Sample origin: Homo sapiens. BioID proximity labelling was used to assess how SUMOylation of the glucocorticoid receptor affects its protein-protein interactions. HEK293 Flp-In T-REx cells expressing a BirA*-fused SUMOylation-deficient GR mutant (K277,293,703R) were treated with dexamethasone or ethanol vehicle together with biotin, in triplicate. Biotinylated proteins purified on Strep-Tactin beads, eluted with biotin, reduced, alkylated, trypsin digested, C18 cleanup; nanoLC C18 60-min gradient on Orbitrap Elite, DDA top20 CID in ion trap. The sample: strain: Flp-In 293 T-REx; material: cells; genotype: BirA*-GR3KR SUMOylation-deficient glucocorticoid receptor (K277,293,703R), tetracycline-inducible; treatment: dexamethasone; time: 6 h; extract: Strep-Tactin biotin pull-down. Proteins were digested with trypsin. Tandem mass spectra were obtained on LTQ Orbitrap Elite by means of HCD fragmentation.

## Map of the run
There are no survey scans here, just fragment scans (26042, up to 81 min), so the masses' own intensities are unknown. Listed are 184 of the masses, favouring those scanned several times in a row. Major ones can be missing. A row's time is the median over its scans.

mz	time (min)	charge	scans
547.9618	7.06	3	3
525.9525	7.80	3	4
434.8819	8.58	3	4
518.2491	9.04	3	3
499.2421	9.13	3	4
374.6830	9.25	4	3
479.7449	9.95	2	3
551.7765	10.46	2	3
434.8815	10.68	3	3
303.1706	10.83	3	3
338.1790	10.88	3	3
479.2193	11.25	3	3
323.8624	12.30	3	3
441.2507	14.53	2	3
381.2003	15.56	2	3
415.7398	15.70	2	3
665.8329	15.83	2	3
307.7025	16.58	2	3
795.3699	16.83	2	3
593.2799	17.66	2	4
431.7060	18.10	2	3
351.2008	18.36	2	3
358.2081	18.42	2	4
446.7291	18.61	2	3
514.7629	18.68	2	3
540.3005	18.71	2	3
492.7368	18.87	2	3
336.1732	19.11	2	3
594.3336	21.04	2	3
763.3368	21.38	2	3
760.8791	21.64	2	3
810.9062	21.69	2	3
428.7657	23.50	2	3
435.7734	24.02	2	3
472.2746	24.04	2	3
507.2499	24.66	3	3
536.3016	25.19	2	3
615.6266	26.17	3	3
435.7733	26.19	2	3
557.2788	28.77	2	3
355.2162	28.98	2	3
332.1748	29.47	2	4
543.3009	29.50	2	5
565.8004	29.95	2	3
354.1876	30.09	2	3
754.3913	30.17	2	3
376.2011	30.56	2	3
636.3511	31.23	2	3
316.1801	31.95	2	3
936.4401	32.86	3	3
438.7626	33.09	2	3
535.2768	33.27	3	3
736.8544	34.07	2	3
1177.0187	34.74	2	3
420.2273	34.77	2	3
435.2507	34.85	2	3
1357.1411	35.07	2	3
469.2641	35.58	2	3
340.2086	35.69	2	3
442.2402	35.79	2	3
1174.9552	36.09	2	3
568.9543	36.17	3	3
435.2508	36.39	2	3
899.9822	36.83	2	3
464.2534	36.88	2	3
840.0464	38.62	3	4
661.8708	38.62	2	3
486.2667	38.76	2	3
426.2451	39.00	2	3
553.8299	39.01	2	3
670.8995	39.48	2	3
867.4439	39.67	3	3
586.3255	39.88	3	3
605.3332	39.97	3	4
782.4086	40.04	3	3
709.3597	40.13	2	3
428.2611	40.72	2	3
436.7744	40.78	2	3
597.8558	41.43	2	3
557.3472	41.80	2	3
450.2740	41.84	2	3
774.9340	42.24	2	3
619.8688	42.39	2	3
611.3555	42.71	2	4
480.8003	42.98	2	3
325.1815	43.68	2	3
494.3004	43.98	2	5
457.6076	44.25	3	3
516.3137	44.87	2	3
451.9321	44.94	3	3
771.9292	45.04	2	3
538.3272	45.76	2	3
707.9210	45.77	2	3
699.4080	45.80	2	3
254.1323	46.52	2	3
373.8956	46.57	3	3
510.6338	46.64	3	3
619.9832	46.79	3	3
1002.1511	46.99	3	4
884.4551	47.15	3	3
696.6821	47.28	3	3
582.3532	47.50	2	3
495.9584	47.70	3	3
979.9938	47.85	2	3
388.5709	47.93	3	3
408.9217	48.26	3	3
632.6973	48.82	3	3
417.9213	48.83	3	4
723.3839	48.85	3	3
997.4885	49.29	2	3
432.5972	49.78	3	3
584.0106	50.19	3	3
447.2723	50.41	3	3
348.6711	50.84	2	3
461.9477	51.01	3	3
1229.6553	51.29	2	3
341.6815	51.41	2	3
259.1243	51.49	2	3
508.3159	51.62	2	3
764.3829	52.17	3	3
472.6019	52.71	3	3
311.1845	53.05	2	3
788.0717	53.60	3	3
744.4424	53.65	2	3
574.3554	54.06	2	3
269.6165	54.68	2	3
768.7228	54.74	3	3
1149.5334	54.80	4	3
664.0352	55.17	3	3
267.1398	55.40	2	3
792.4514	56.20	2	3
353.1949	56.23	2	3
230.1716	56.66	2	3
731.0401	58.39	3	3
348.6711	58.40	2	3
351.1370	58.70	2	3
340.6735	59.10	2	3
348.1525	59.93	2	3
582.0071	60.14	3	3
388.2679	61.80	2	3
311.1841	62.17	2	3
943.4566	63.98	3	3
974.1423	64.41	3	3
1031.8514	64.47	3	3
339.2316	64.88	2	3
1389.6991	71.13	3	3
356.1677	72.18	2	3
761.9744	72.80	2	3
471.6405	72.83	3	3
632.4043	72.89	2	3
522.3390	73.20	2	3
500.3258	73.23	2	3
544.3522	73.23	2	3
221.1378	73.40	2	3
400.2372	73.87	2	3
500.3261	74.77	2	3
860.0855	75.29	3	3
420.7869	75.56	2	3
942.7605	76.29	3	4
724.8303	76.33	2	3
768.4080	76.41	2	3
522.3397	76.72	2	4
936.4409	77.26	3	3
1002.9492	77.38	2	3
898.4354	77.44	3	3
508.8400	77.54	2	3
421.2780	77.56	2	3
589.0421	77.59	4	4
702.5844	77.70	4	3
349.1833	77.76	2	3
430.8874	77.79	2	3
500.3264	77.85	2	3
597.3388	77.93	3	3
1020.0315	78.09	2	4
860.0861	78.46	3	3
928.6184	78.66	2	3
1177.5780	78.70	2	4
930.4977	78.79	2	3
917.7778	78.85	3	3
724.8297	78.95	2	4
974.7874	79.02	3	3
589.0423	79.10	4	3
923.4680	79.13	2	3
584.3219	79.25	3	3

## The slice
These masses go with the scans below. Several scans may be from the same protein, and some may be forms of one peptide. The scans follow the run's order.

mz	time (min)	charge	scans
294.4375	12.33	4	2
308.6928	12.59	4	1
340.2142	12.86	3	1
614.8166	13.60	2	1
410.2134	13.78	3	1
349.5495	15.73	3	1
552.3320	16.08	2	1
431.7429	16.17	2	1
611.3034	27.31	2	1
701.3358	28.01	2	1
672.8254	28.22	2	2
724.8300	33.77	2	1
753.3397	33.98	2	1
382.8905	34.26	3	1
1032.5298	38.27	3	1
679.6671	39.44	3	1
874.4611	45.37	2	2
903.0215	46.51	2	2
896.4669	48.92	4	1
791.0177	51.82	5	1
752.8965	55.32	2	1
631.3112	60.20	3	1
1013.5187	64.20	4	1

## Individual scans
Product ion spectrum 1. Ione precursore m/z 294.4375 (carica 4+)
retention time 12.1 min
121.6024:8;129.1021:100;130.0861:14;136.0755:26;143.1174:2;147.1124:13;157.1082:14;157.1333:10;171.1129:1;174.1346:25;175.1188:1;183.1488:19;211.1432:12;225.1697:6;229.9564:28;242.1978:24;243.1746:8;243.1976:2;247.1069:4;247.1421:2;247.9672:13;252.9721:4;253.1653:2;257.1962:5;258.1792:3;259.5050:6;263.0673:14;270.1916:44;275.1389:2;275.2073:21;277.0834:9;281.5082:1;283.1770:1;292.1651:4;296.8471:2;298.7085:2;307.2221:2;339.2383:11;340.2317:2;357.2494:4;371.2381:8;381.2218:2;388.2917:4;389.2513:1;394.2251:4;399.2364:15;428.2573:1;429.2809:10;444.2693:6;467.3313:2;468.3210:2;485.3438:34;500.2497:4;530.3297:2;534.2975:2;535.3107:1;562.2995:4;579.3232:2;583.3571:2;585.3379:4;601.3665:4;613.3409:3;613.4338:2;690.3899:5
Proposed sequence: RLEYKPIKK
Match confidence: 0.99
Source protein: Pyruvate carboxylase, mitochondrial (PC, P11498)
Fragment matches:
y1-H2O 129.1021
b2 270.1916
y4 485.3438
Y immonium 136.0755
a2 242.1978
y2 275.2073
internal PI-CO 183.1488
b3 399.2364
y1-NH3 130.0861
y1 147.1124
internal PI 211.1432
internal KPI 339.2383
y4(2+) 243.1746
a3 371.2381
y7-H2O(2+) 444.2693
y6(3+) 259.5050
y2-H2O 257.1962
b5 690.3899
b4 562.2995
y3 388.2917
b6(2+) 394.2251
internal YK 292.1651
y2-NH3 258.1792
b2-NH3 253.1653
y5 613.4338
y5-NH3(2+) 298.7085
y4-H2O 467.3313
y4-NH3 468.3210
y5(2+) 307.2221
b3-H2O 381.2218
a4 534.2975

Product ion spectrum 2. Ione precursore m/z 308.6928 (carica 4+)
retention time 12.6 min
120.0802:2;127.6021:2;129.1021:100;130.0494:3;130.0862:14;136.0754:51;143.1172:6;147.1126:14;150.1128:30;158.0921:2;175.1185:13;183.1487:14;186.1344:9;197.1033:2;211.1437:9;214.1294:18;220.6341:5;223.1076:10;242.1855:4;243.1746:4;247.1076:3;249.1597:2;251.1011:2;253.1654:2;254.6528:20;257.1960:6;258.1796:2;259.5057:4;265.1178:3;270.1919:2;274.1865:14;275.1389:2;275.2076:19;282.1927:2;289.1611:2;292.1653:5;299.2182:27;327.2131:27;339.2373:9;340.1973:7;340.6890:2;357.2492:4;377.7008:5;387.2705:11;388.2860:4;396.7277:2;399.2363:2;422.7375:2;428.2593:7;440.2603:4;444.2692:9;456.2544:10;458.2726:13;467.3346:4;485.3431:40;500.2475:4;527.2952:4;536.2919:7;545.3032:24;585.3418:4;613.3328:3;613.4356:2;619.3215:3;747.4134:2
Compared with scan 1, the neutral mass is about 57.02 Da heavier. Recurring here: scan 1's y1, y2, y3, y4, y4(2+), y5 and y6(3+). Moved by the same mass, divided by the ion's charge: scan 1's b2 to 327.2131, b3 to 456.2544, b4 to 619.3215, b5 to 747.4134, b6(2+) to 422.7375.
Proposed sequence: [Carbamidomethyl]-RLEYKPIKK
Match confidence: 0.85
Source protein: Pyruvate carboxylase, mitochondrial (PC, P11498)
Fragment matches:
y1-H2O 129.1021
Y immonium 136.0754
y4 485.3431
a2 299.2182
b2 327.2131
y2 275.2076
b1 214.1294
y1-NH3 130.0862
y1 147.1126
internal PI-CO 183.1487
b3 456.2544
y7-H2O(2+) 444.2692
internal KPI 339.2373
a1 186.1344
internal PI 211.1437
a3 428.2593
y2-H2O 257.1960
internal YK 292.1653
y3 388.2860
y6(3+) 259.5057
internal IK 242.1855
y4(2+) 243.1746
y4-H2O 467.3346
b4 619.3215
b5 747.4134
y2-NH3 258.1796
b6(2+) 422.7375
y5 613.4356

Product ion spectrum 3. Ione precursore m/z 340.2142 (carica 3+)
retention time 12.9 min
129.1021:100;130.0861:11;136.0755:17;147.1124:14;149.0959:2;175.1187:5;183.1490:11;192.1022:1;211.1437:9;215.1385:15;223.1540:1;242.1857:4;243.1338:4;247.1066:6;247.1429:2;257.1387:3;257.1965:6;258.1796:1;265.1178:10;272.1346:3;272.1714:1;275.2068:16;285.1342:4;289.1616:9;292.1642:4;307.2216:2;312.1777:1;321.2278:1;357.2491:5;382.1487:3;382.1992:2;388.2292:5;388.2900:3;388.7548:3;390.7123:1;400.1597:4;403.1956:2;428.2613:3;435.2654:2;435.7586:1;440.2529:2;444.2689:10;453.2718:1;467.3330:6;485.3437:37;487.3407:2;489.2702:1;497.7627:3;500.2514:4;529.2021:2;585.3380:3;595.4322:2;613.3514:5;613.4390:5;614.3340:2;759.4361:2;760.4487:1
Compared with scan 1, this peptide measures about 156.10 Da lighter. The peaks in common include scan 1's y1, y2, y3, y4, y5 and y5(2+). Shifted by that mass: scan 1's b3 to 243.1338 (b2 here).
Proposed sequence: LEYKPIKK
Match confidence: 0.99
Source protein: Pyruvate carboxylase, mitochondrial (PC, P11498)
Fragment matches:
y1-H2O 129.1021
y4 485.3437
Y immonium 136.0755
y2 275.2068
a2 215.1385
y1 147.1124
y1-NH3 130.0861
y7-H2O(2+) 444.2689
y2-H2O 257.1965
y4-H2O 467.3330
y5 613.4390
b2 243.1338
y6(2+) 388.7548
y3 388.2900
y5(2+) 307.2216
y2-NH3 258.1796
y7(2+) 453.2718

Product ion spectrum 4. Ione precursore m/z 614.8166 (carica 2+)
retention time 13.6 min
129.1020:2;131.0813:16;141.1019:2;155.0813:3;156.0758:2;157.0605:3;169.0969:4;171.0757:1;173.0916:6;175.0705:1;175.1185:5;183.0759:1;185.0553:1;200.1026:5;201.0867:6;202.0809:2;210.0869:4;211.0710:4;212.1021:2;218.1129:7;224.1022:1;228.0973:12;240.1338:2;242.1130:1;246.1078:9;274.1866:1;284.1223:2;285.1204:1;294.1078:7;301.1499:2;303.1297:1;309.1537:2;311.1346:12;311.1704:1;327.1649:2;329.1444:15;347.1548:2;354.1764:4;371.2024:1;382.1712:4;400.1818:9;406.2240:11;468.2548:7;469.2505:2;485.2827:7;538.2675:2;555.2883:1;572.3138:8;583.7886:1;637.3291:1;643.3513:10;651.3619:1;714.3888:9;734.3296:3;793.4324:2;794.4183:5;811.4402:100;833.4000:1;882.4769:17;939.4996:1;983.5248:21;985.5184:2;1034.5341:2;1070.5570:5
Proposed sequence: [Carbamidomethyl]-TSTAPAASPNVR
Match confidence: 0.85
Source protein: Pyruvate carboxylase, mitochondrial (PC, P11498)
Fragment matches:
y8 811.4402
y10 983.5248
y9 882.4769
a1 131.0813
b3-H2O 329.1444
b2-H2O 228.0973
y8(2+) 406.2240
y6 643.3513
b4-H2O 400.1818
b2 246.1078
y7 714.3888
y5 572.3138
y4 485.2827
a2 218.1129
y4-NH3 468.2548
internal TA 173.0916
y1 175.1185
y8-NH3 794.4183
y11 1070.5570
internal AP 169.0969
internal TA-H2O 155.0813
b3 347.1548
internal AP-CO 141.1019
internal APA 240.1338
y8-H2O 793.4324
internal PN 212.1021
internal PAAS 327.1649
y5-NH3 555.2883
y3-NH3 371.2024
internal PNV 311.1704
y2 274.1866

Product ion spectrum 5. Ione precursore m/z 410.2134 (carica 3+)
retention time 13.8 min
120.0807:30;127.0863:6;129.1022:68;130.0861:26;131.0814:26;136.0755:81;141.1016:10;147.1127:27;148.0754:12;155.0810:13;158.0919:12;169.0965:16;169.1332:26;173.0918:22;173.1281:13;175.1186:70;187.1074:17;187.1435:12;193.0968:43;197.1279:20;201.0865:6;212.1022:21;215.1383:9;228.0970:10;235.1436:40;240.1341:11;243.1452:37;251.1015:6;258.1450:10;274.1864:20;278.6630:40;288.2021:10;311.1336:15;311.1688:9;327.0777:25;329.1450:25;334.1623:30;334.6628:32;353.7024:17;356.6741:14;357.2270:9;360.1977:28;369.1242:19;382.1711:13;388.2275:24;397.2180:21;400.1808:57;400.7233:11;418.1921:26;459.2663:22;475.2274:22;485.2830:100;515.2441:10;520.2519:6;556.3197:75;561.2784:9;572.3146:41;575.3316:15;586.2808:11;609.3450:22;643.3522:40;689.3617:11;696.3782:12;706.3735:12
Same neutral mass as scan 4, in a different charge state and at about the same time. Recurring here: that scan's y1, y2, y4, y5 and y6.
Proposed sequence: [Carbamidomethyl]-TSTAPAASPNVR
Match confidence: 0.75
Source protein: Pyruvate carboxylase, mitochondrial (PC, P11498), if the peptide is right
Fragment matches:
y4 485.2830
y1 175.1186
b4-H2O 400.1808
y5 572.3146
y6 643.3522
y4(2+) 243.1452
b4 418.1921
a1 131.0814
b3-H2O 329.1450
y3 388.2275
y8-H2O(2+) 397.2180
y2 274.1864
y1-NH3 158.0919
y7-H2O 696.3782
b6 586.2808
internal APA 240.1341
b5 515.2441
b2-H2O 228.0970
internal PNV 311.1688

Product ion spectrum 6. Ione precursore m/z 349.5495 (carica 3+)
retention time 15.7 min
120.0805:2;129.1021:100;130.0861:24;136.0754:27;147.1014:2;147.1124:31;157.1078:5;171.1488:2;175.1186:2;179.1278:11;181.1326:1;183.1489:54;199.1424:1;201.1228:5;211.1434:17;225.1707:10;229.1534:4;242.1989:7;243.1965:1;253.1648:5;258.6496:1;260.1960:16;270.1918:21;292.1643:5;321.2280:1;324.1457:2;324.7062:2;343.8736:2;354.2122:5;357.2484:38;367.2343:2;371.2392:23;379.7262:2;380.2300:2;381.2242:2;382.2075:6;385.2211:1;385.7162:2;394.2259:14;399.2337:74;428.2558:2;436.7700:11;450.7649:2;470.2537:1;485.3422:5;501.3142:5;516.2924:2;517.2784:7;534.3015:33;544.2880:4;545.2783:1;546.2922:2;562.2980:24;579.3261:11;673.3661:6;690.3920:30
Against scan 1, the neutral mass is about 128.09 Da lighter. Recurring here: scan 1's b2, b3, b4, b5, b6(2+) and y1. Moved by the same mass, divided by the ion's charge: scan 1's y3 to 260.1960 (y2 here), y4 to 357.2484 (y3 here), y4(2+) to 179.1278 (y3(2+) here), y5 to 485.3422 (y4 here).
Proposed sequence: RLEYKPIK
Match confidence: 0.99
Source protein: Pyruvate carboxylase, mitochondrial (PC, P11498)
Fragment matches:
y1-H2O 129.1021
b3 399.2337
internal PI-CO 183.1489
y3 357.2484
a4 534.3015
y1 147.1124
b5 690.3920
Y immonium 136.0754
b4 562.2980
y1-NH3 130.0861
a3 371.2392
b2 270.1918
internal PI 211.1434
y2 260.1960
b6(2+) 394.2259
y3(2+) 179.1278
a2 242.1989
b5-NH3 673.3661
b3-NH3 382.2075
internal YK 292.1643
y4 485.3422
b2-NH3 253.1648
b4-H2O 544.2880
y5(2+) 324.7062
b3-H2O 381.2242
b6-NH3(2+) 385.7162
p-NH3(3+) 343.8736
b7(2+) 450.7649
b6-H2O(2+) 385.2211

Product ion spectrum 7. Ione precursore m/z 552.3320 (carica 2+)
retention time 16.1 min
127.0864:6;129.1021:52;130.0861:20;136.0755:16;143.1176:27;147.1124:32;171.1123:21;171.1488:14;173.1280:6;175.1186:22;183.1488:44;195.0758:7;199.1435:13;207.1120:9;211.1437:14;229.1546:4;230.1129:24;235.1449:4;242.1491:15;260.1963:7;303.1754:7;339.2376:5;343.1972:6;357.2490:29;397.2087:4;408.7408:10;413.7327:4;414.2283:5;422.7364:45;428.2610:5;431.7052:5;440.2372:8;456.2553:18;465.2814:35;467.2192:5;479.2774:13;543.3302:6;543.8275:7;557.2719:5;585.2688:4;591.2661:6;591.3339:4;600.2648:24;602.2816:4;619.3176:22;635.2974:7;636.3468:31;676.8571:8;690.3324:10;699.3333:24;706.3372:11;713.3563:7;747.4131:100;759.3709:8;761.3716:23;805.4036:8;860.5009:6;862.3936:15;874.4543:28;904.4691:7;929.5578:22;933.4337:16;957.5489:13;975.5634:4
Relative to scan 6, the neutral mass is about 57.02 Da heavier. The peaks in common include scan 6's y1, y2 and y3. Shifted by that mass, divided by the ion's charge: that scan's b3 to 456.2553, b4 to 619.3176, b5 to 747.4131, b6(2+) to 422.7364, b7(2+) to 479.2774.
Proposed sequence: [Carbamidomethyl]-RLEYKPIK
Match confidence: 0.60
Alternative assignments: RLE[Carbamidomethyl]YKPIK, probability 0.05
Source protein: Pyruvate carboxylase, mitochondrial (PC, P11498), if the peptide is right
Fragment matches under the best match:
b5 747.4131
y1-H2O 129.1021
b6(2+) 422.7364
y1 147.1124
y3 357.2490
a7 929.5578
b4 619.3176
y1-NH3 130.0861
b3 456.2553
Y immonium 136.0755
b7(2+) 479.2774
b7 957.5489
y2 260.1963
p-H2O(2+)+i 543.8275
p-H2O(2+) 543.3302
y3-H2O 339.2376
a3 428.2610
b6-H2O(2+) 413.7327

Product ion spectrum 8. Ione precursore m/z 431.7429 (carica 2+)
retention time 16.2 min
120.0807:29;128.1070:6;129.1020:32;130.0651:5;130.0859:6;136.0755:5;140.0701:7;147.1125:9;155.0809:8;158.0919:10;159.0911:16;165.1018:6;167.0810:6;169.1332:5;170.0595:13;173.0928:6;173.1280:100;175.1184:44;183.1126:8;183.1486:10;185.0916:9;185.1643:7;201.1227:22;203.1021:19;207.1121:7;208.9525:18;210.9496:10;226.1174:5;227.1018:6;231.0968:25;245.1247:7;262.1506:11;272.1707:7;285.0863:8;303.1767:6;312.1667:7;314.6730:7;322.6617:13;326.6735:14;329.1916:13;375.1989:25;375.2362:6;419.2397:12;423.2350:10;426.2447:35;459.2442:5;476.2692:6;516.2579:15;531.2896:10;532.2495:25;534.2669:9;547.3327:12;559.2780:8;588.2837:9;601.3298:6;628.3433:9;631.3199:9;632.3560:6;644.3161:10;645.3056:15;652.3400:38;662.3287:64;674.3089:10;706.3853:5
Proposed sequence: IPPEPPGR
Match confidence: 0.99
Source protein: SAP30-binding protein (SAP30BP, Q9UHR5)
Fragment matches:
y1 175.1184
y6 652.3400
y4 426.2447
y7(2+) 375.1989
y6(2+) 326.6735
y3 329.1916
a2 183.1486
y1-NH3 158.0919
y3-NH3 312.1667

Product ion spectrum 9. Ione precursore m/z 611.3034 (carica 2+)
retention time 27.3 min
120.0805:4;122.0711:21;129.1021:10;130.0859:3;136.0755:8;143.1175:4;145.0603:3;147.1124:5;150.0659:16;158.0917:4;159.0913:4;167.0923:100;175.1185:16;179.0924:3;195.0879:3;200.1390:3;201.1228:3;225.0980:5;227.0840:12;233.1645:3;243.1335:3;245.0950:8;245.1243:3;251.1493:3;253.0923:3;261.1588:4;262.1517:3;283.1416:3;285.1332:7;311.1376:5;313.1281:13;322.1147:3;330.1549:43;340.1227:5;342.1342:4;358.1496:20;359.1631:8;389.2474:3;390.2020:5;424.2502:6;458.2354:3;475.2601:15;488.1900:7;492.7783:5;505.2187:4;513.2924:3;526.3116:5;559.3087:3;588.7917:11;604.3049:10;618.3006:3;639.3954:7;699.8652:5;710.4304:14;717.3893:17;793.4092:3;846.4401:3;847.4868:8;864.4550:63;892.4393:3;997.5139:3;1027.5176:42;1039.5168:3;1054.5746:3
Proposed sequence: [Carbamidomethyl]-HYFIEVNSR
Match confidence: 0.60
Alternative assignments: H[Carbamidomethyl]YFIEVNSR, probability 0.30
Source protein: Pyruvate carboxylase, mitochondrial (PC, P11498)
Fragment matches under the best match:
a1 167.0923
y7 864.4550
a2 330.1549
y8 1027.5176
b2 358.1496
y6 717.3893
y1 175.1185
y4 475.2601
y5 604.3049
y3-NH3 359.1631
Y immonium 136.0755
internal FIE 390.2020
internal YF 311.1376
F immonium 120.0805
y1-NH3 158.0917
b3 505.2187
internal FI 261.1588
b1 195.0879
y2-NH3 245.1243
internal YF-CO 283.1416
y7-H2O 846.4401
y4-NH3 458.2354
internal FI-CO 233.1645
b4 618.3006
internal IE 243.1335
y2 262.1517

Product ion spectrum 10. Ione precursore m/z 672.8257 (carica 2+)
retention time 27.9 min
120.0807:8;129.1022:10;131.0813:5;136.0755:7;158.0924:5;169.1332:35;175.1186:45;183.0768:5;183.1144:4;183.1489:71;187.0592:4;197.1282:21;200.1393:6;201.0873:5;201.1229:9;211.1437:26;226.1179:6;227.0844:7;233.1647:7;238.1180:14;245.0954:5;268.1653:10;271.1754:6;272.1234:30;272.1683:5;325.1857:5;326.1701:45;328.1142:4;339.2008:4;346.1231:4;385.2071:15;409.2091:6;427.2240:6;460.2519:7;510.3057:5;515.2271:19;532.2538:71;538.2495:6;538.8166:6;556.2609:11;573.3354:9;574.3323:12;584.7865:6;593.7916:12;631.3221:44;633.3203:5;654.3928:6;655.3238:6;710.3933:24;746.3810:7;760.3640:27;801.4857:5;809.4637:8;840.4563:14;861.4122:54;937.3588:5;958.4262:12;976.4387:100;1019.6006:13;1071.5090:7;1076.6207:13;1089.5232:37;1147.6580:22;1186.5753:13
Proposed sequence: GTPLDTEVPMER
Match confidence: 0.99
Source protein: Pyruvate carboxylase, mitochondrial (PC, P11498)
Fragment matches:
y8 976.4387
internal PL-CO 183.1489
y4 532.2538
y7 861.4122
y1 175.1186
internal PLD 326.1701
y5 631.3221
y9 1089.5232
internal VP-CO 169.1332
y6 760.3640
internal PL 211.1437
internal VP 197.1282
y4-NH3 515.2271
b3-H2O 238.1180
y10 1186.5753
y8-H2O 958.4262
y10(2+) 593.7916
internal PLDTE 556.2609
y9-H2O 1071.5090
y10-H2O(2+) 584.7865
internal PLDTEV 655.3238
a2 131.0813
y1-NH3 158.0924
internal DTE-H2O 328.1142
internal DTE 346.1231

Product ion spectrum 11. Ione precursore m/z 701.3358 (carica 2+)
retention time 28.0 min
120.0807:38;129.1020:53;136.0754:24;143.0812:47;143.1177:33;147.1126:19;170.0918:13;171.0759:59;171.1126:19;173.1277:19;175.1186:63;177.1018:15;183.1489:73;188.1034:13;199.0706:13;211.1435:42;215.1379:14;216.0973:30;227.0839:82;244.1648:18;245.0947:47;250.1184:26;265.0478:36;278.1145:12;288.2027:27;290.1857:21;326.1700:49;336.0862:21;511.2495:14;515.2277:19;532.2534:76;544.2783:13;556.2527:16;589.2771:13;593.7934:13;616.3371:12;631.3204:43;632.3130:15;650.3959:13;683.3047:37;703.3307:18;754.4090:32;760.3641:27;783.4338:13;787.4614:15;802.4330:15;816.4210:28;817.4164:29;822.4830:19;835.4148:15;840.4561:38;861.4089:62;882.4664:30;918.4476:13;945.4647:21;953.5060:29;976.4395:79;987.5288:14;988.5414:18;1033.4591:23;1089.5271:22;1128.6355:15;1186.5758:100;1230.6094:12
Proposed sequence: unidentified

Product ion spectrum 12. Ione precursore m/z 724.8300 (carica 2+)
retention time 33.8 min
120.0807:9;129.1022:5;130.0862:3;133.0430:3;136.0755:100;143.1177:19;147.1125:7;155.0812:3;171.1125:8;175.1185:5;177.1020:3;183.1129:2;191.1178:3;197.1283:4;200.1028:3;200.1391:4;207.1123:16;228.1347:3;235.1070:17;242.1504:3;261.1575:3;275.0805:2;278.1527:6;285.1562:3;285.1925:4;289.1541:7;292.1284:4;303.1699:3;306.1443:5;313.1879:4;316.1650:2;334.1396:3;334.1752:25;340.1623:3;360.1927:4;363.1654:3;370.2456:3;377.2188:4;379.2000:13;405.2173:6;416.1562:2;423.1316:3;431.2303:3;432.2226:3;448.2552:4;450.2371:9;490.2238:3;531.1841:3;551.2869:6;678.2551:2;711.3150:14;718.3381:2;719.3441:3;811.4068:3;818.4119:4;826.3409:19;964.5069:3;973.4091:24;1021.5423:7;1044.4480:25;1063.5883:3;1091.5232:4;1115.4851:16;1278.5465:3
Proposed sequence: GLYAAFDC[Carbamidomethyl]TATMK
Match confidence: 0.99
Source protein: Pyruvate carboxylase, mitochondrial (PC, P11498)
Fragment matches:
Y immonium 136.0755
y9 1044.4480
b3 334.1752
y8 973.4091
a2 143.1177
y7 826.3409
internal YA 235.1070
internal YA-CO 207.1123
y10 1115.4851
y6 711.3150
y3 379.2000
y4 450.2371
F immonium 120.0807
b2 171.1125
y1 147.1125
y2 278.1527
y5 551.2869
y1-H2O 129.1022
internal YAA 306.1443
y1-NH3 130.0862
internal AFD 334.1396
internal FDC[Carbamidomethyl] 423.1316
y11 1278.5465
C(cam) immonium 133.0430
y4-H2O 432.2226
b3-H2O 316.1650

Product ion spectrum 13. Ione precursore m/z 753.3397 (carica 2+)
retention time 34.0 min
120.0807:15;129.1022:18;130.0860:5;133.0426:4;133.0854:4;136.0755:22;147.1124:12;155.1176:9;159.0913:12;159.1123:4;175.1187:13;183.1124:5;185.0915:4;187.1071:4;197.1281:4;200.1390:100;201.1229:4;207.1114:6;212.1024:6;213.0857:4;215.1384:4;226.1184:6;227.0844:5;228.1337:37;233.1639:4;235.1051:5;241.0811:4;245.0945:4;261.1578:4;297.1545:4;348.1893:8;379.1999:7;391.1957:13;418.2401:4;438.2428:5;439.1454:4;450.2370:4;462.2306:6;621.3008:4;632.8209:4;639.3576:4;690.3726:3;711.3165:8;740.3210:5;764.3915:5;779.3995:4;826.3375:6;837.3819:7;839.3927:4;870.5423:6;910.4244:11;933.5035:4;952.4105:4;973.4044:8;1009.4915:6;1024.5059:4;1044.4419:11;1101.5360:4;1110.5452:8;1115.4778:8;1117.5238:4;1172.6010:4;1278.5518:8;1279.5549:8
Against scan 12, this peptide measures about 57.02 Da heavier. The peaks in common include scan 12's y3, y4, y6, y7, y8, y9, y10 and y11. Moved by the same mass: scan 12's b2 to 228.1337, b3 to 391.1957.
Proposed sequence: [Carbamidomethyl]-GLYAAFDC[Carbamidomethyl]TATMK
Match confidence: 0.70
Source protein: Pyruvate carboxylase, mitochondrial (PC, P11498), if the peptide is right
Fragment matches:
a2 200.1390
b2 228.1337
Y immonium 136.0755
y1-H2O 129.1022
F immonium 120.0807
b3 391.1957
y1 147.1124
y9 1044.4419
internal LYA 348.1893
y8 973.4044
y10 1115.4778
y6 711.3165
y11+i 1279.5549
y11 1278.5518
y3 379.1999
y7 826.3375
b4 462.2306
internal YA-CO 207.1114
y1-NH3 130.0860
internal YA 235.1051
y4 450.2370
C(cam) immonium 133.0426

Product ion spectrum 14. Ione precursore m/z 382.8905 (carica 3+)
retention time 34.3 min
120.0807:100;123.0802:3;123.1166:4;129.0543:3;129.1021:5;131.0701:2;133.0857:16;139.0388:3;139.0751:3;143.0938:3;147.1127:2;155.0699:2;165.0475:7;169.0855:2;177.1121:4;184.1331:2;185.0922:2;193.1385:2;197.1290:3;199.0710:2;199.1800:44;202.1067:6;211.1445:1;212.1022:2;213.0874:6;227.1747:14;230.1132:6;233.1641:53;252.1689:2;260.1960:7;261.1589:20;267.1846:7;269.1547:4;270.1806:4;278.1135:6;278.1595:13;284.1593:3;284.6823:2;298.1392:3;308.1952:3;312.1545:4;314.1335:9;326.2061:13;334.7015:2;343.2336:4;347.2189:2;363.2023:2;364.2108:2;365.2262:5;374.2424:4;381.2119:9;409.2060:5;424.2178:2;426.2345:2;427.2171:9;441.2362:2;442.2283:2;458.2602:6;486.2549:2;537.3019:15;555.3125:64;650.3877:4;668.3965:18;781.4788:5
Proposed sequence: [Carbamyl]-DAVLLLFANK
Match confidence: 0.50
Source protein: ADP-ribosylation factor 4 (ARF4, P18085), if the peptide is right
Fragment matches:
F immonium 120.0807
b5 555.3125
internal LF-CO 233.1641
internal LL-CO 199.1800
internal LF 261.1589
b6 668.3965
b5-H2O 537.3019
internal LL 227.1747
y1-H2O 129.1021
b6-H2O 650.3877
internal LLF 374.2424
b4 442.2283
y1 147.1127
b4-H2O 424.2178

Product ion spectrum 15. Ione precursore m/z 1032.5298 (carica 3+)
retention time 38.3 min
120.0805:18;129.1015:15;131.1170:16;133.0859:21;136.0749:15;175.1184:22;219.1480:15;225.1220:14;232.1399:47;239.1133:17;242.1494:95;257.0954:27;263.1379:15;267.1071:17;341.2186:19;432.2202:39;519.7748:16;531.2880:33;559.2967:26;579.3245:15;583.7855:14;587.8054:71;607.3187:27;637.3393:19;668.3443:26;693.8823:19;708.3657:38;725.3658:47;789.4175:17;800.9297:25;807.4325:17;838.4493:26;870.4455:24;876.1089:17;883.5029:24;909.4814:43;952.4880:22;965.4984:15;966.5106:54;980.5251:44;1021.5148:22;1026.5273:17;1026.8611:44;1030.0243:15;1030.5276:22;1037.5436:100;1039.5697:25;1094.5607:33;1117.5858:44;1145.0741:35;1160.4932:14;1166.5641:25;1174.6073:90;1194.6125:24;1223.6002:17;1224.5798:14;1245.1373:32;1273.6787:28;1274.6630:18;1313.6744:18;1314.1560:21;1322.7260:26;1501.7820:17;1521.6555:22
Proposed sequence: LQVEHTVTEEITDVDLVHAQIH[Carbamidomethyl]VAEGR
Match confidence: 0.75
Source protein: Pyruvate carboxylase, mitochondrial (PC, P11498), if the peptide is right
Fragment matches:
b2 242.1494
y10 1174.6073
y10(2+) 587.8054
y8 966.5106
y2 232.1399
y6 725.3658
p-NH3(3+) 1026.8611
y4 432.2202
b6 708.3657
y20(2+) 1145.0741
y19(2+) 1094.5607
y5 531.2880
y22(2+) 1245.1373
y11 1273.6787
b5 607.3187
y7 838.4493
y14(2+) 800.9297
b10 1166.5641
y21(2+) 1194.6125
b17-H2O(2+) 952.4880
b18-NH3(2+) 1021.5148
b18(2+)+i 1030.5276
y1 175.1184
y12(2+) 693.8823
y11(2+) 637.3393
b3 341.2186
y23(2+) 1313.6744
b7 807.4325
p-H2O(3+) 1026.5273
y13 1501.7820
internal HT 239.1133
b7-H2O 789.4175
internal EH 267.1071
b18(2+) 1030.0243
a5 579.3245
y17(2+) 965.4984
b10(2+) 583.7855
b2-NH3 225.1220

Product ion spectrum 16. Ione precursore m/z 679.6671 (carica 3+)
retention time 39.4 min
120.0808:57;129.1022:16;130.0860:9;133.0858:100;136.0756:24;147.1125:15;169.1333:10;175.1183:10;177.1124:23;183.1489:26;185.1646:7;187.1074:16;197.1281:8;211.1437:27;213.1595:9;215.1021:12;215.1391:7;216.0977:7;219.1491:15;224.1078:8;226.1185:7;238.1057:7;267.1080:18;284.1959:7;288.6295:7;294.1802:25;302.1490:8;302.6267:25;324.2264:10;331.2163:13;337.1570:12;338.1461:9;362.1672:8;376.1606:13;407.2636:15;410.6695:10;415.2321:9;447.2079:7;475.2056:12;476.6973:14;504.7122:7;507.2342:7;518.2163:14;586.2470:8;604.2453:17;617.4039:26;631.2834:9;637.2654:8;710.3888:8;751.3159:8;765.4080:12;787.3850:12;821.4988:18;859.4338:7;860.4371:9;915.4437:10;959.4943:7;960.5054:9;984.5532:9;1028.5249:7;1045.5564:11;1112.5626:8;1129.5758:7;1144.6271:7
Proposed sequence: HEAHEFSNTYGFPIIFK
Match confidence: 0.99
Source protein: Pyruvate carboxylase, mitochondrial (PC, P11498)
Fragment matches:
F immonium 120.0808
internal PI 211.1437
y5 617.4039
internal PI-CO 183.1489
b5(2+) 302.6267
y2 294.1802
Y immonium 136.0756
y7 821.4988
b2 267.1080
b5 604.2453
y1-H2O 129.1022
y1 147.1125
y3 407.2636
b9-H2O(2+) 518.2163
b8(2+) 476.6973
b6(2+) 376.1606
b4 475.2056
internal PII 324.2264
b7-H2O(2+) 410.6695
y1-NH3 130.0860
internal GFPI 415.2321
y8 984.5532
b3 338.1461
b11(2+) 637.2654
b6 751.3159
internal GFP 302.1490
b4(2+) 238.1057
internal NT 216.0977
a4 447.2079

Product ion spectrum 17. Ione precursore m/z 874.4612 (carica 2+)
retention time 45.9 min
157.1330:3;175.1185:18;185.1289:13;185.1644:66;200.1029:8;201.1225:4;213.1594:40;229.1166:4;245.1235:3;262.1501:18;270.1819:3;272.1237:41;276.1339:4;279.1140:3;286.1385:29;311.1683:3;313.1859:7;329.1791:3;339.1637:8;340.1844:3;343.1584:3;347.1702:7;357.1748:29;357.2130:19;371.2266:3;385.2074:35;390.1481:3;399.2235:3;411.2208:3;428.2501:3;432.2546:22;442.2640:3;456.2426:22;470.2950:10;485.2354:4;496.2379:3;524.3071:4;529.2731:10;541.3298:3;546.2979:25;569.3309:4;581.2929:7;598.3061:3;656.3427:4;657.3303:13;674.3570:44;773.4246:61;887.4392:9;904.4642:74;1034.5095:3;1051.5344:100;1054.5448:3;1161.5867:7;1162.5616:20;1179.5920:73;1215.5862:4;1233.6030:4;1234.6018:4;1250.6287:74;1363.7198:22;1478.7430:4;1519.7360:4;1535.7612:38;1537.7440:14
Proposed sequence: IVGDLAQFMVQNGLSR
Match confidence: 0.99
Source protein: Pyruvate carboxylase, mitochondrial (PC, P11498)
Fragment matches:
y9 1051.5344
y8 904.4642
y11 1250.6287
y10 1179.5920
a2 185.1644
y7 773.4246
y6 674.3570
internal VGD 272.1237
b2 213.1594
y14 1535.7612
b4 385.2074
internal GDL 286.1385
internal GDLA 357.1748
y5 546.2979
y12 1363.7198
y4 432.2546
y10-NH3 1162.5616
a4 357.2130
y1 175.1185
y2 262.1501
y6-NH3 657.3303
internal LA 185.1289
y5-NH3 529.2731
y8-NH3 887.4392
internal AQ 200.1029
y10-H2O(2+) 581.2929
internal LAQ 313.1859
y10-H2O 1161.5867
internal AQF 347.1702
y13 1478.7430
internal QF 276.1339
internal LS 201.1225
y11-NH3+i 1234.6018
b6 569.3309
internal DL 229.1166
y11-NH3 1233.6030
y6-H2O 656.3427
y2-NH3 245.1235
y9-NH3 1034.5095
internal FM 279.1140
internal LA-CO 157.1330
b3 270.1819
a6 541.3298

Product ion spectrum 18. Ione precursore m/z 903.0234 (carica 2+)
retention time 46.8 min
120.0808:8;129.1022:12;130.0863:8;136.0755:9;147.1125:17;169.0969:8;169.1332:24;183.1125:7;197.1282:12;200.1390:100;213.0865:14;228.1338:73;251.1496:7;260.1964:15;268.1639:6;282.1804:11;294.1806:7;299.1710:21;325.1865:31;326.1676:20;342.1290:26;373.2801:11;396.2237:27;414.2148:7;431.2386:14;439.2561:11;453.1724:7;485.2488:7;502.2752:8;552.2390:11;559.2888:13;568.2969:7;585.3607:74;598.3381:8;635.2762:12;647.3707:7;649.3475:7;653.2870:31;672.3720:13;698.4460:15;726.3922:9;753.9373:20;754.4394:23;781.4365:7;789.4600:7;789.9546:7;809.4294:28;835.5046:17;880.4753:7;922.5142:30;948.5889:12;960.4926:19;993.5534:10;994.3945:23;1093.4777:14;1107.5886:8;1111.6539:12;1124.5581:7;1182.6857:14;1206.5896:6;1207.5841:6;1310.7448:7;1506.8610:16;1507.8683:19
Proposed sequence: [Carbamidomethyl]-GLAPVQAYLHIPDIIK
Match confidence: 0.70
Source protein: Pyruvate carboxylase, mitochondrial (PC, P11498), if the peptide is right
Fragment matches:
a2 200.1390
y5 585.3607
b2 228.1338
internal PVQ 325.1865
b4 396.2237
internal PV-CO 169.1332
y13(2+)+i 754.4394
b3 299.1710
y13(2+) 753.9373
y13+i 1507.8683
y7 835.5046
y1 147.1125
y13 1506.8610
y2 260.1964
y6 698.4460
internal PD 213.0865
y10 1182.6857
internal PVQAYL 672.3720
internal PVQAY 559.2888
y9 1111.6539
internal PV 197.1282
y1-H2O 129.1022
y8 948.5889
internal LAP 282.1804
internal IPDI 439.2561
y3 373.2801
Y immonium 136.0755
y1-NH3 130.0863
internal AP 169.0969
b10 1107.5886
internal LH 251.1496
y14(2+)+i 789.9546
internal AYLH 485.2488
internal YLH 414.2148
y11 1310.7448
y14(2+) 789.4600
internal APV 268.1639

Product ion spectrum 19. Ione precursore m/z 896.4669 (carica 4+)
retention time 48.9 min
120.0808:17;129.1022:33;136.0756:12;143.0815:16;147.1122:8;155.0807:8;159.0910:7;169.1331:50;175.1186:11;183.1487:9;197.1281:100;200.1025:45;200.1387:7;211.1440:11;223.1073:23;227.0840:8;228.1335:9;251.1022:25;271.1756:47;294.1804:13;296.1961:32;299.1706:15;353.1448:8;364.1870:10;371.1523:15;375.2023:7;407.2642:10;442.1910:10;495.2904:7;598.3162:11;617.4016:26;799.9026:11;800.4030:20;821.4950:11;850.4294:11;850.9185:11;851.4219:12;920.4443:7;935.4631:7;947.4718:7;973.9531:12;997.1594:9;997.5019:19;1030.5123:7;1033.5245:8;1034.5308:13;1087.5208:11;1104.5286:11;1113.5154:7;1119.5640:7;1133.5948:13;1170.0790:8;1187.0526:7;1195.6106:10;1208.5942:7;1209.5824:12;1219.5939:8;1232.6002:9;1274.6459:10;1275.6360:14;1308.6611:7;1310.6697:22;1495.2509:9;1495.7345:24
Relative to scan 16, this peptide measures about 1545.86 Da heavier. The peaks in common include scan 16's y1, y2, y3, y5 and y7.
Proposed sequence: AAGVPVVPGTDAPITSLHEAHEFSNTYGFPIIFK
Match confidence: 0.90
Source protein: Pyruvate carboxylase, mitochondrial (PC, P11498)
Fragment matches:
a4 271.1756
b3 200.1025
y1-H2O 129.1022
internal VPV 296.1961
y5 617.4016
y27(3+)+i 997.5019
F immonium 120.0808
b2 143.0815
internal PGTD 371.1523
b4 299.1706
y2 294.1804
Y immonium 136.0756
y14(2+) 850.4294
y7 821.4950
y22(2+) 1274.6459
internal PGTDA 442.1910
y3 407.2642
internal AGV 228.1335
y27(2+) 1495.2509
y27(3+) 997.1594
y1 147.1122
b6 495.2904

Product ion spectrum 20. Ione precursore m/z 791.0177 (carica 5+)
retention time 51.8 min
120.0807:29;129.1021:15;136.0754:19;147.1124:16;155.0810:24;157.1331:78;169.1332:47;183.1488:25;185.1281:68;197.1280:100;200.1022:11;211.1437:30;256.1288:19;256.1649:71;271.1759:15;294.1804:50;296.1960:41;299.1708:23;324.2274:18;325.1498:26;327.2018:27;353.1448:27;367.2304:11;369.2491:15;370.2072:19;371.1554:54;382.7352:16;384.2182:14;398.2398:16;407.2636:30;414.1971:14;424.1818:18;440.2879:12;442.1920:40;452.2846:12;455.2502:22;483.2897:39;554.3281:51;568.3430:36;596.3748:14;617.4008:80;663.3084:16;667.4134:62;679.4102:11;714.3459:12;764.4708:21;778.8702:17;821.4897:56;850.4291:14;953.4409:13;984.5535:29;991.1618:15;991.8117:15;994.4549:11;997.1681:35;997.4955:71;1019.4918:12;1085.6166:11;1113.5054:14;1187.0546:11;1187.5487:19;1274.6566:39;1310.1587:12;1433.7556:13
Relative to scan 19, this peptide measures about 368.21 Da heavier. The peaks in common include that scan's y1, y2, y3, y5, y7, y14(2+), y22(2+) and y27(3+).
Proposed sequence: AIAIAAGVPVVPGTDAPITSLHEAHEFSNTYGFPIIFK
Match confidence: 0.99
Source protein: Pyruvate carboxylase, mitochondrial (PC, P11498)
Fragment matches:
internal VP 197.1280
y5 617.4008
a2 157.1331
b3 256.1649
y27(3+)+i 997.4955
b2 185.1281
b8 667.4134
y7 821.4897
internal PGTD 371.1554
y2 294.1804
internal VP-CO 169.1332
internal VPV 296.1960
internal PGTDA 442.1920
y22(2+) 1274.6566
b7 568.3430
y27(3+) 997.1681
y3 407.2636
internal PI 211.1437
F immonium 120.0807
y8 984.5535
internal AIAA 327.2018
internal PI-CO 183.1488
internal PG 155.0810
internal AAGV 299.1708
b9 764.4708
internal PGT 256.1288
Y immonium 136.0754
internal PII 324.2274
y1 147.1124
y6(2+) 382.7352
b4 369.2491
y1-H2O 129.1021
y14(2+) 850.4291
y12 1433.7556
y23(2+) 1310.1587
b5 440.2879
y9 1085.6166
internal AAG 200.1022

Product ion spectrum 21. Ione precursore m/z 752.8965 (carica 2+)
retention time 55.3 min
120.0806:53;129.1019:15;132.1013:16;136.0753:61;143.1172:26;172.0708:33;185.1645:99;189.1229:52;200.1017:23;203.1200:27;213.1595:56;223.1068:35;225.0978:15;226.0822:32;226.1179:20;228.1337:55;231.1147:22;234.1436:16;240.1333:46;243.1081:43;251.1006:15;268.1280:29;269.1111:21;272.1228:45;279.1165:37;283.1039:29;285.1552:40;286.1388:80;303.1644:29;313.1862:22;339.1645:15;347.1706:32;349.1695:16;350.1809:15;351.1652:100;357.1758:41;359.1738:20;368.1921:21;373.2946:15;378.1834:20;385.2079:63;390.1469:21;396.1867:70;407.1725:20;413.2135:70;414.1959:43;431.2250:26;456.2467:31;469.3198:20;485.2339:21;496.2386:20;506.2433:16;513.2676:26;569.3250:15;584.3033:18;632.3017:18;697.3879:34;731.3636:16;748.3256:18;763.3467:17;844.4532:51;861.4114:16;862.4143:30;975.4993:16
Compared with scan 17, the neutral mass is about 243.13 Da lighter. Shared peaks include that scan's b2, b4 and b6. Moved by the same mass: scan 17's y4 to 189.1229 (y2 here), y5 to 303.1644 (y3 here), y6 to 431.2250 (y4 here).
Proposed sequence: IVGDLAQFMVQNGL
Match confidence: 0.99
Source protein: Pyruvate carboxylase, mitochondrial (PC, P11498)
Fragment matches:
a2 185.1645
y3-NH3 286.1388
y4-H2O 413.2135
b4 385.2079
b2 213.1595
F immonium 120.0806
y2 189.1229
b8 844.4532
internal VGD 272.1228
y4-NH3 414.1959
internal GDLA 357.1758
y3-H2O 285.1552
b7 697.3879
internal AQF 347.1706
y3 303.1644
y4 431.2250
y5-NH3 513.2676
internal LAQ 313.1862
internal FMV 378.1834
internal MVQ 359.1738
internal QFM 407.1725
b9 975.4993
y1 132.1013
internal QFMV 506.2433
b6 569.3250

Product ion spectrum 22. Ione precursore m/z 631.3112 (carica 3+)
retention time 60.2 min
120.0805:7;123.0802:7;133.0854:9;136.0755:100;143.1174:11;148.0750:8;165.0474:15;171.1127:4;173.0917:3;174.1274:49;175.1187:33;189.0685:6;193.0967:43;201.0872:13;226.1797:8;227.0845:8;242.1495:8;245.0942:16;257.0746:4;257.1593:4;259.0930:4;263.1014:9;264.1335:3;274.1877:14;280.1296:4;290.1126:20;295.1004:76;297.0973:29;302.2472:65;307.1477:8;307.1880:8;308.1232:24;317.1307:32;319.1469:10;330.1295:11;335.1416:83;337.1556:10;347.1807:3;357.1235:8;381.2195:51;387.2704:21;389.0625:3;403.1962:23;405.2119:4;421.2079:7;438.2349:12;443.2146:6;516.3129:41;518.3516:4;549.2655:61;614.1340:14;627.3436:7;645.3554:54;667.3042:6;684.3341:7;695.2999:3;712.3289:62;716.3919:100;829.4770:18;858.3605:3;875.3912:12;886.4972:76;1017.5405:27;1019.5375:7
Proposed sequence: [Carbamidomethyl]-YSLQYYMGLAEELVR
Match confidence: 0.75
Source protein: Pyruvate carboxylase, mitochondrial (PC, P11498), if the peptide is right
Fragment matches:
y6 716.3919
Y immonium 136.0755
y8 886.4972
b5 712.3289
b4 549.2655
y5 645.3554
a1 193.0967
y4 516.3129
y1 175.1187
y9 1017.5405
b2 308.1232
b3-H2O 403.1962
y3 387.2704
b2-H2O 290.1126
y7 829.4770
y2 274.1877
internal AE 201.0872
b6 875.3912
internal AEE 330.1295
internal GL-CO 143.1174
internal LQ 242.1495
b3 421.2079
a5 684.3341
y5-H2O 627.3436
internal LAEE 443.2146
internal MG 189.0685
internal EE 259.0930
internal GL 171.1127
y2-NH3 257.1593
internal LQY 405.2119
a2 280.1296
internal AE-CO 173.0917
b5-NH3 695.2999
b6-NH3 858.3605

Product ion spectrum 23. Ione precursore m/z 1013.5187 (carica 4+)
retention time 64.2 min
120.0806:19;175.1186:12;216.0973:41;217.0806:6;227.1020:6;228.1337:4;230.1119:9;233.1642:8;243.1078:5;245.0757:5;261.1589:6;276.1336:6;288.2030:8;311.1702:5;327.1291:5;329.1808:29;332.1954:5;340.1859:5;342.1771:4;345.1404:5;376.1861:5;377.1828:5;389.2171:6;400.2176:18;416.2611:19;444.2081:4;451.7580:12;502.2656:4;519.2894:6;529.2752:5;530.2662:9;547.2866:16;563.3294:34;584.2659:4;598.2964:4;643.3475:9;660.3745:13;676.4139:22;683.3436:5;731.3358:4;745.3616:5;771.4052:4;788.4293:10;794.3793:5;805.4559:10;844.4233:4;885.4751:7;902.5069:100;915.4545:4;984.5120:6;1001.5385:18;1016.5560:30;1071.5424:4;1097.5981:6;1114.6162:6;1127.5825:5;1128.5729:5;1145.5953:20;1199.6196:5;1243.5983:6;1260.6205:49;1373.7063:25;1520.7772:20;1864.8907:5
Proposed sequence: TNIAFLQNVLNNQQFLAGTVDTQFIDENPELFQLR
Match confidence: 0.99
Source protein: Pyruvate carboxylase, mitochondrial (PC, P11498)
Fragment matches:
y7 902.5069
y10 1260.6205
b2 216.0973
y4 563.3294
y8 1016.5560
b3 329.1808
y11 1373.7063
y5 676.4139
y12 1520.7772
y9 1145.5953
y3 416.2611
F immonium 120.0806
b4 400.2176
b9 1001.5385
b5 547.2866
b6 660.3745
y1 175.1186
y7(2+) 451.7580
b7 788.4293
y6 805.4559
internal TQ 230.1119
b5-NH3 530.2662
b6-NH3 643.3475
internal FL-CO 233.1642
y2 288.2030
y7-NH3 885.4751
internal FLQ 389.2171
internal PE 227.1020
internal FL 261.1589
internal QF 276.1336
internal DT 217.0806
b10-NH3 1097.5981
b10 1114.6162
b9-NH3 984.5120
a5 519.2894
y10-NH3 1243.5983
internal PEL 340.1859
b5-H2O 529.2752
internal DTQ 345.1404
internal QN 243.1078
y15 1864.8907
b3-H2O 311.1702
internal IAF 332.1954
y9-NH3 1128.5729
internal FID 376.1861
internal TQF 377.1828
internal DTQ-H2O 327.1291
y9-H2O 1127.5825
internal DE 245.0757
internal NI 228.1337
internal QNV 342.1771
b7-NH3 771.4052
internal VDTQ 444.2081

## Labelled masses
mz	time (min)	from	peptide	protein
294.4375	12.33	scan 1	RLEYKPIKK	PC
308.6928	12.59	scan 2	[Carbamidomethyl]-RLEYKPIKK	PC
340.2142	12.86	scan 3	LEYKPIKK	PC
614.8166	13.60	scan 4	[Carbamidomethyl]-TSTAPAASPNVR	PC
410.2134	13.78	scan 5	[Carbamidomethyl]-TSTAPAASPNVR (uncertain)	PC, if the peptide is right
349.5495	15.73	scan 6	RLEYKPIK	PC
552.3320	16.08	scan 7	[Carbamidomethyl]-RLEYKPIK (uncertain)	PC, if the peptide is right
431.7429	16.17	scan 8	IPPEPPGR	SAP30BP
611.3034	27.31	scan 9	[Carbamidomethyl]-HYFIEVNSR (site uncertain)	PC
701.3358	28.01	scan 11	unknown	-
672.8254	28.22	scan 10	GTPLDTEVPMER	PC
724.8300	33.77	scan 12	GLYAAFDC[Carbamidomethyl]TATMK	PC
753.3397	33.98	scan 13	[Carbamidomethyl]-GLYAAFDC[Carbamidomethyl]TATMK (uncertain)	PC, if the peptide is right
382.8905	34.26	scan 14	[Carbamyl]-DAVLLLFANK (uncertain)	ARF4, if the peptide is right
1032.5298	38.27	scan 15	LQVEHTVTEEITDVDLVHAQIH[Carbamidomethyl]VAEGR (uncertain)	PC, if the peptide is right
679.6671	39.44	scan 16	HEAHEFSNTYGFPIIFK	PC
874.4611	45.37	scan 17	IVGDLAQFMVQNGLSR	PC
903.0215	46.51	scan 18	[Carbamidomethyl]-GLAPVQAYLHIPDIIK (uncertain)	PC, if the peptide is right
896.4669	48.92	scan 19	AAGVPVVPGTDAPITSLHEAHEFSNTYGFPIIFK	PC
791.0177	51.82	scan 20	AIAIAAGVPVVPGTDAPITSLHEAHEFSNTYGFPIIFK	PC
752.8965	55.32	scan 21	IVGDLAQFMVQNGL	PC
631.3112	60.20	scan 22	[Carbamidomethyl]-YSLQYYMGLAEELVR (uncertain)	PC, if the peptide is right
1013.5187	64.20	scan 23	TNIAFLQNVLNNQQFLAGTVDTQFIDENPELFQLR	PC

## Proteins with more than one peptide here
- Scans 1, 2, 3, 4, 6, 9, 10, 12, 16, 17, 19, 20, 21 and 23: 13 peptides of Pyruvate carboxylase, mitochondrial (PC, P11498). These scans cover residues 19-39, 157-194, 320-328, 457-491, 819-830, 843-855 and 913-928 of its 1178 residues. Scans 5, 7, 13, 15, 18 and 22 may belong here too.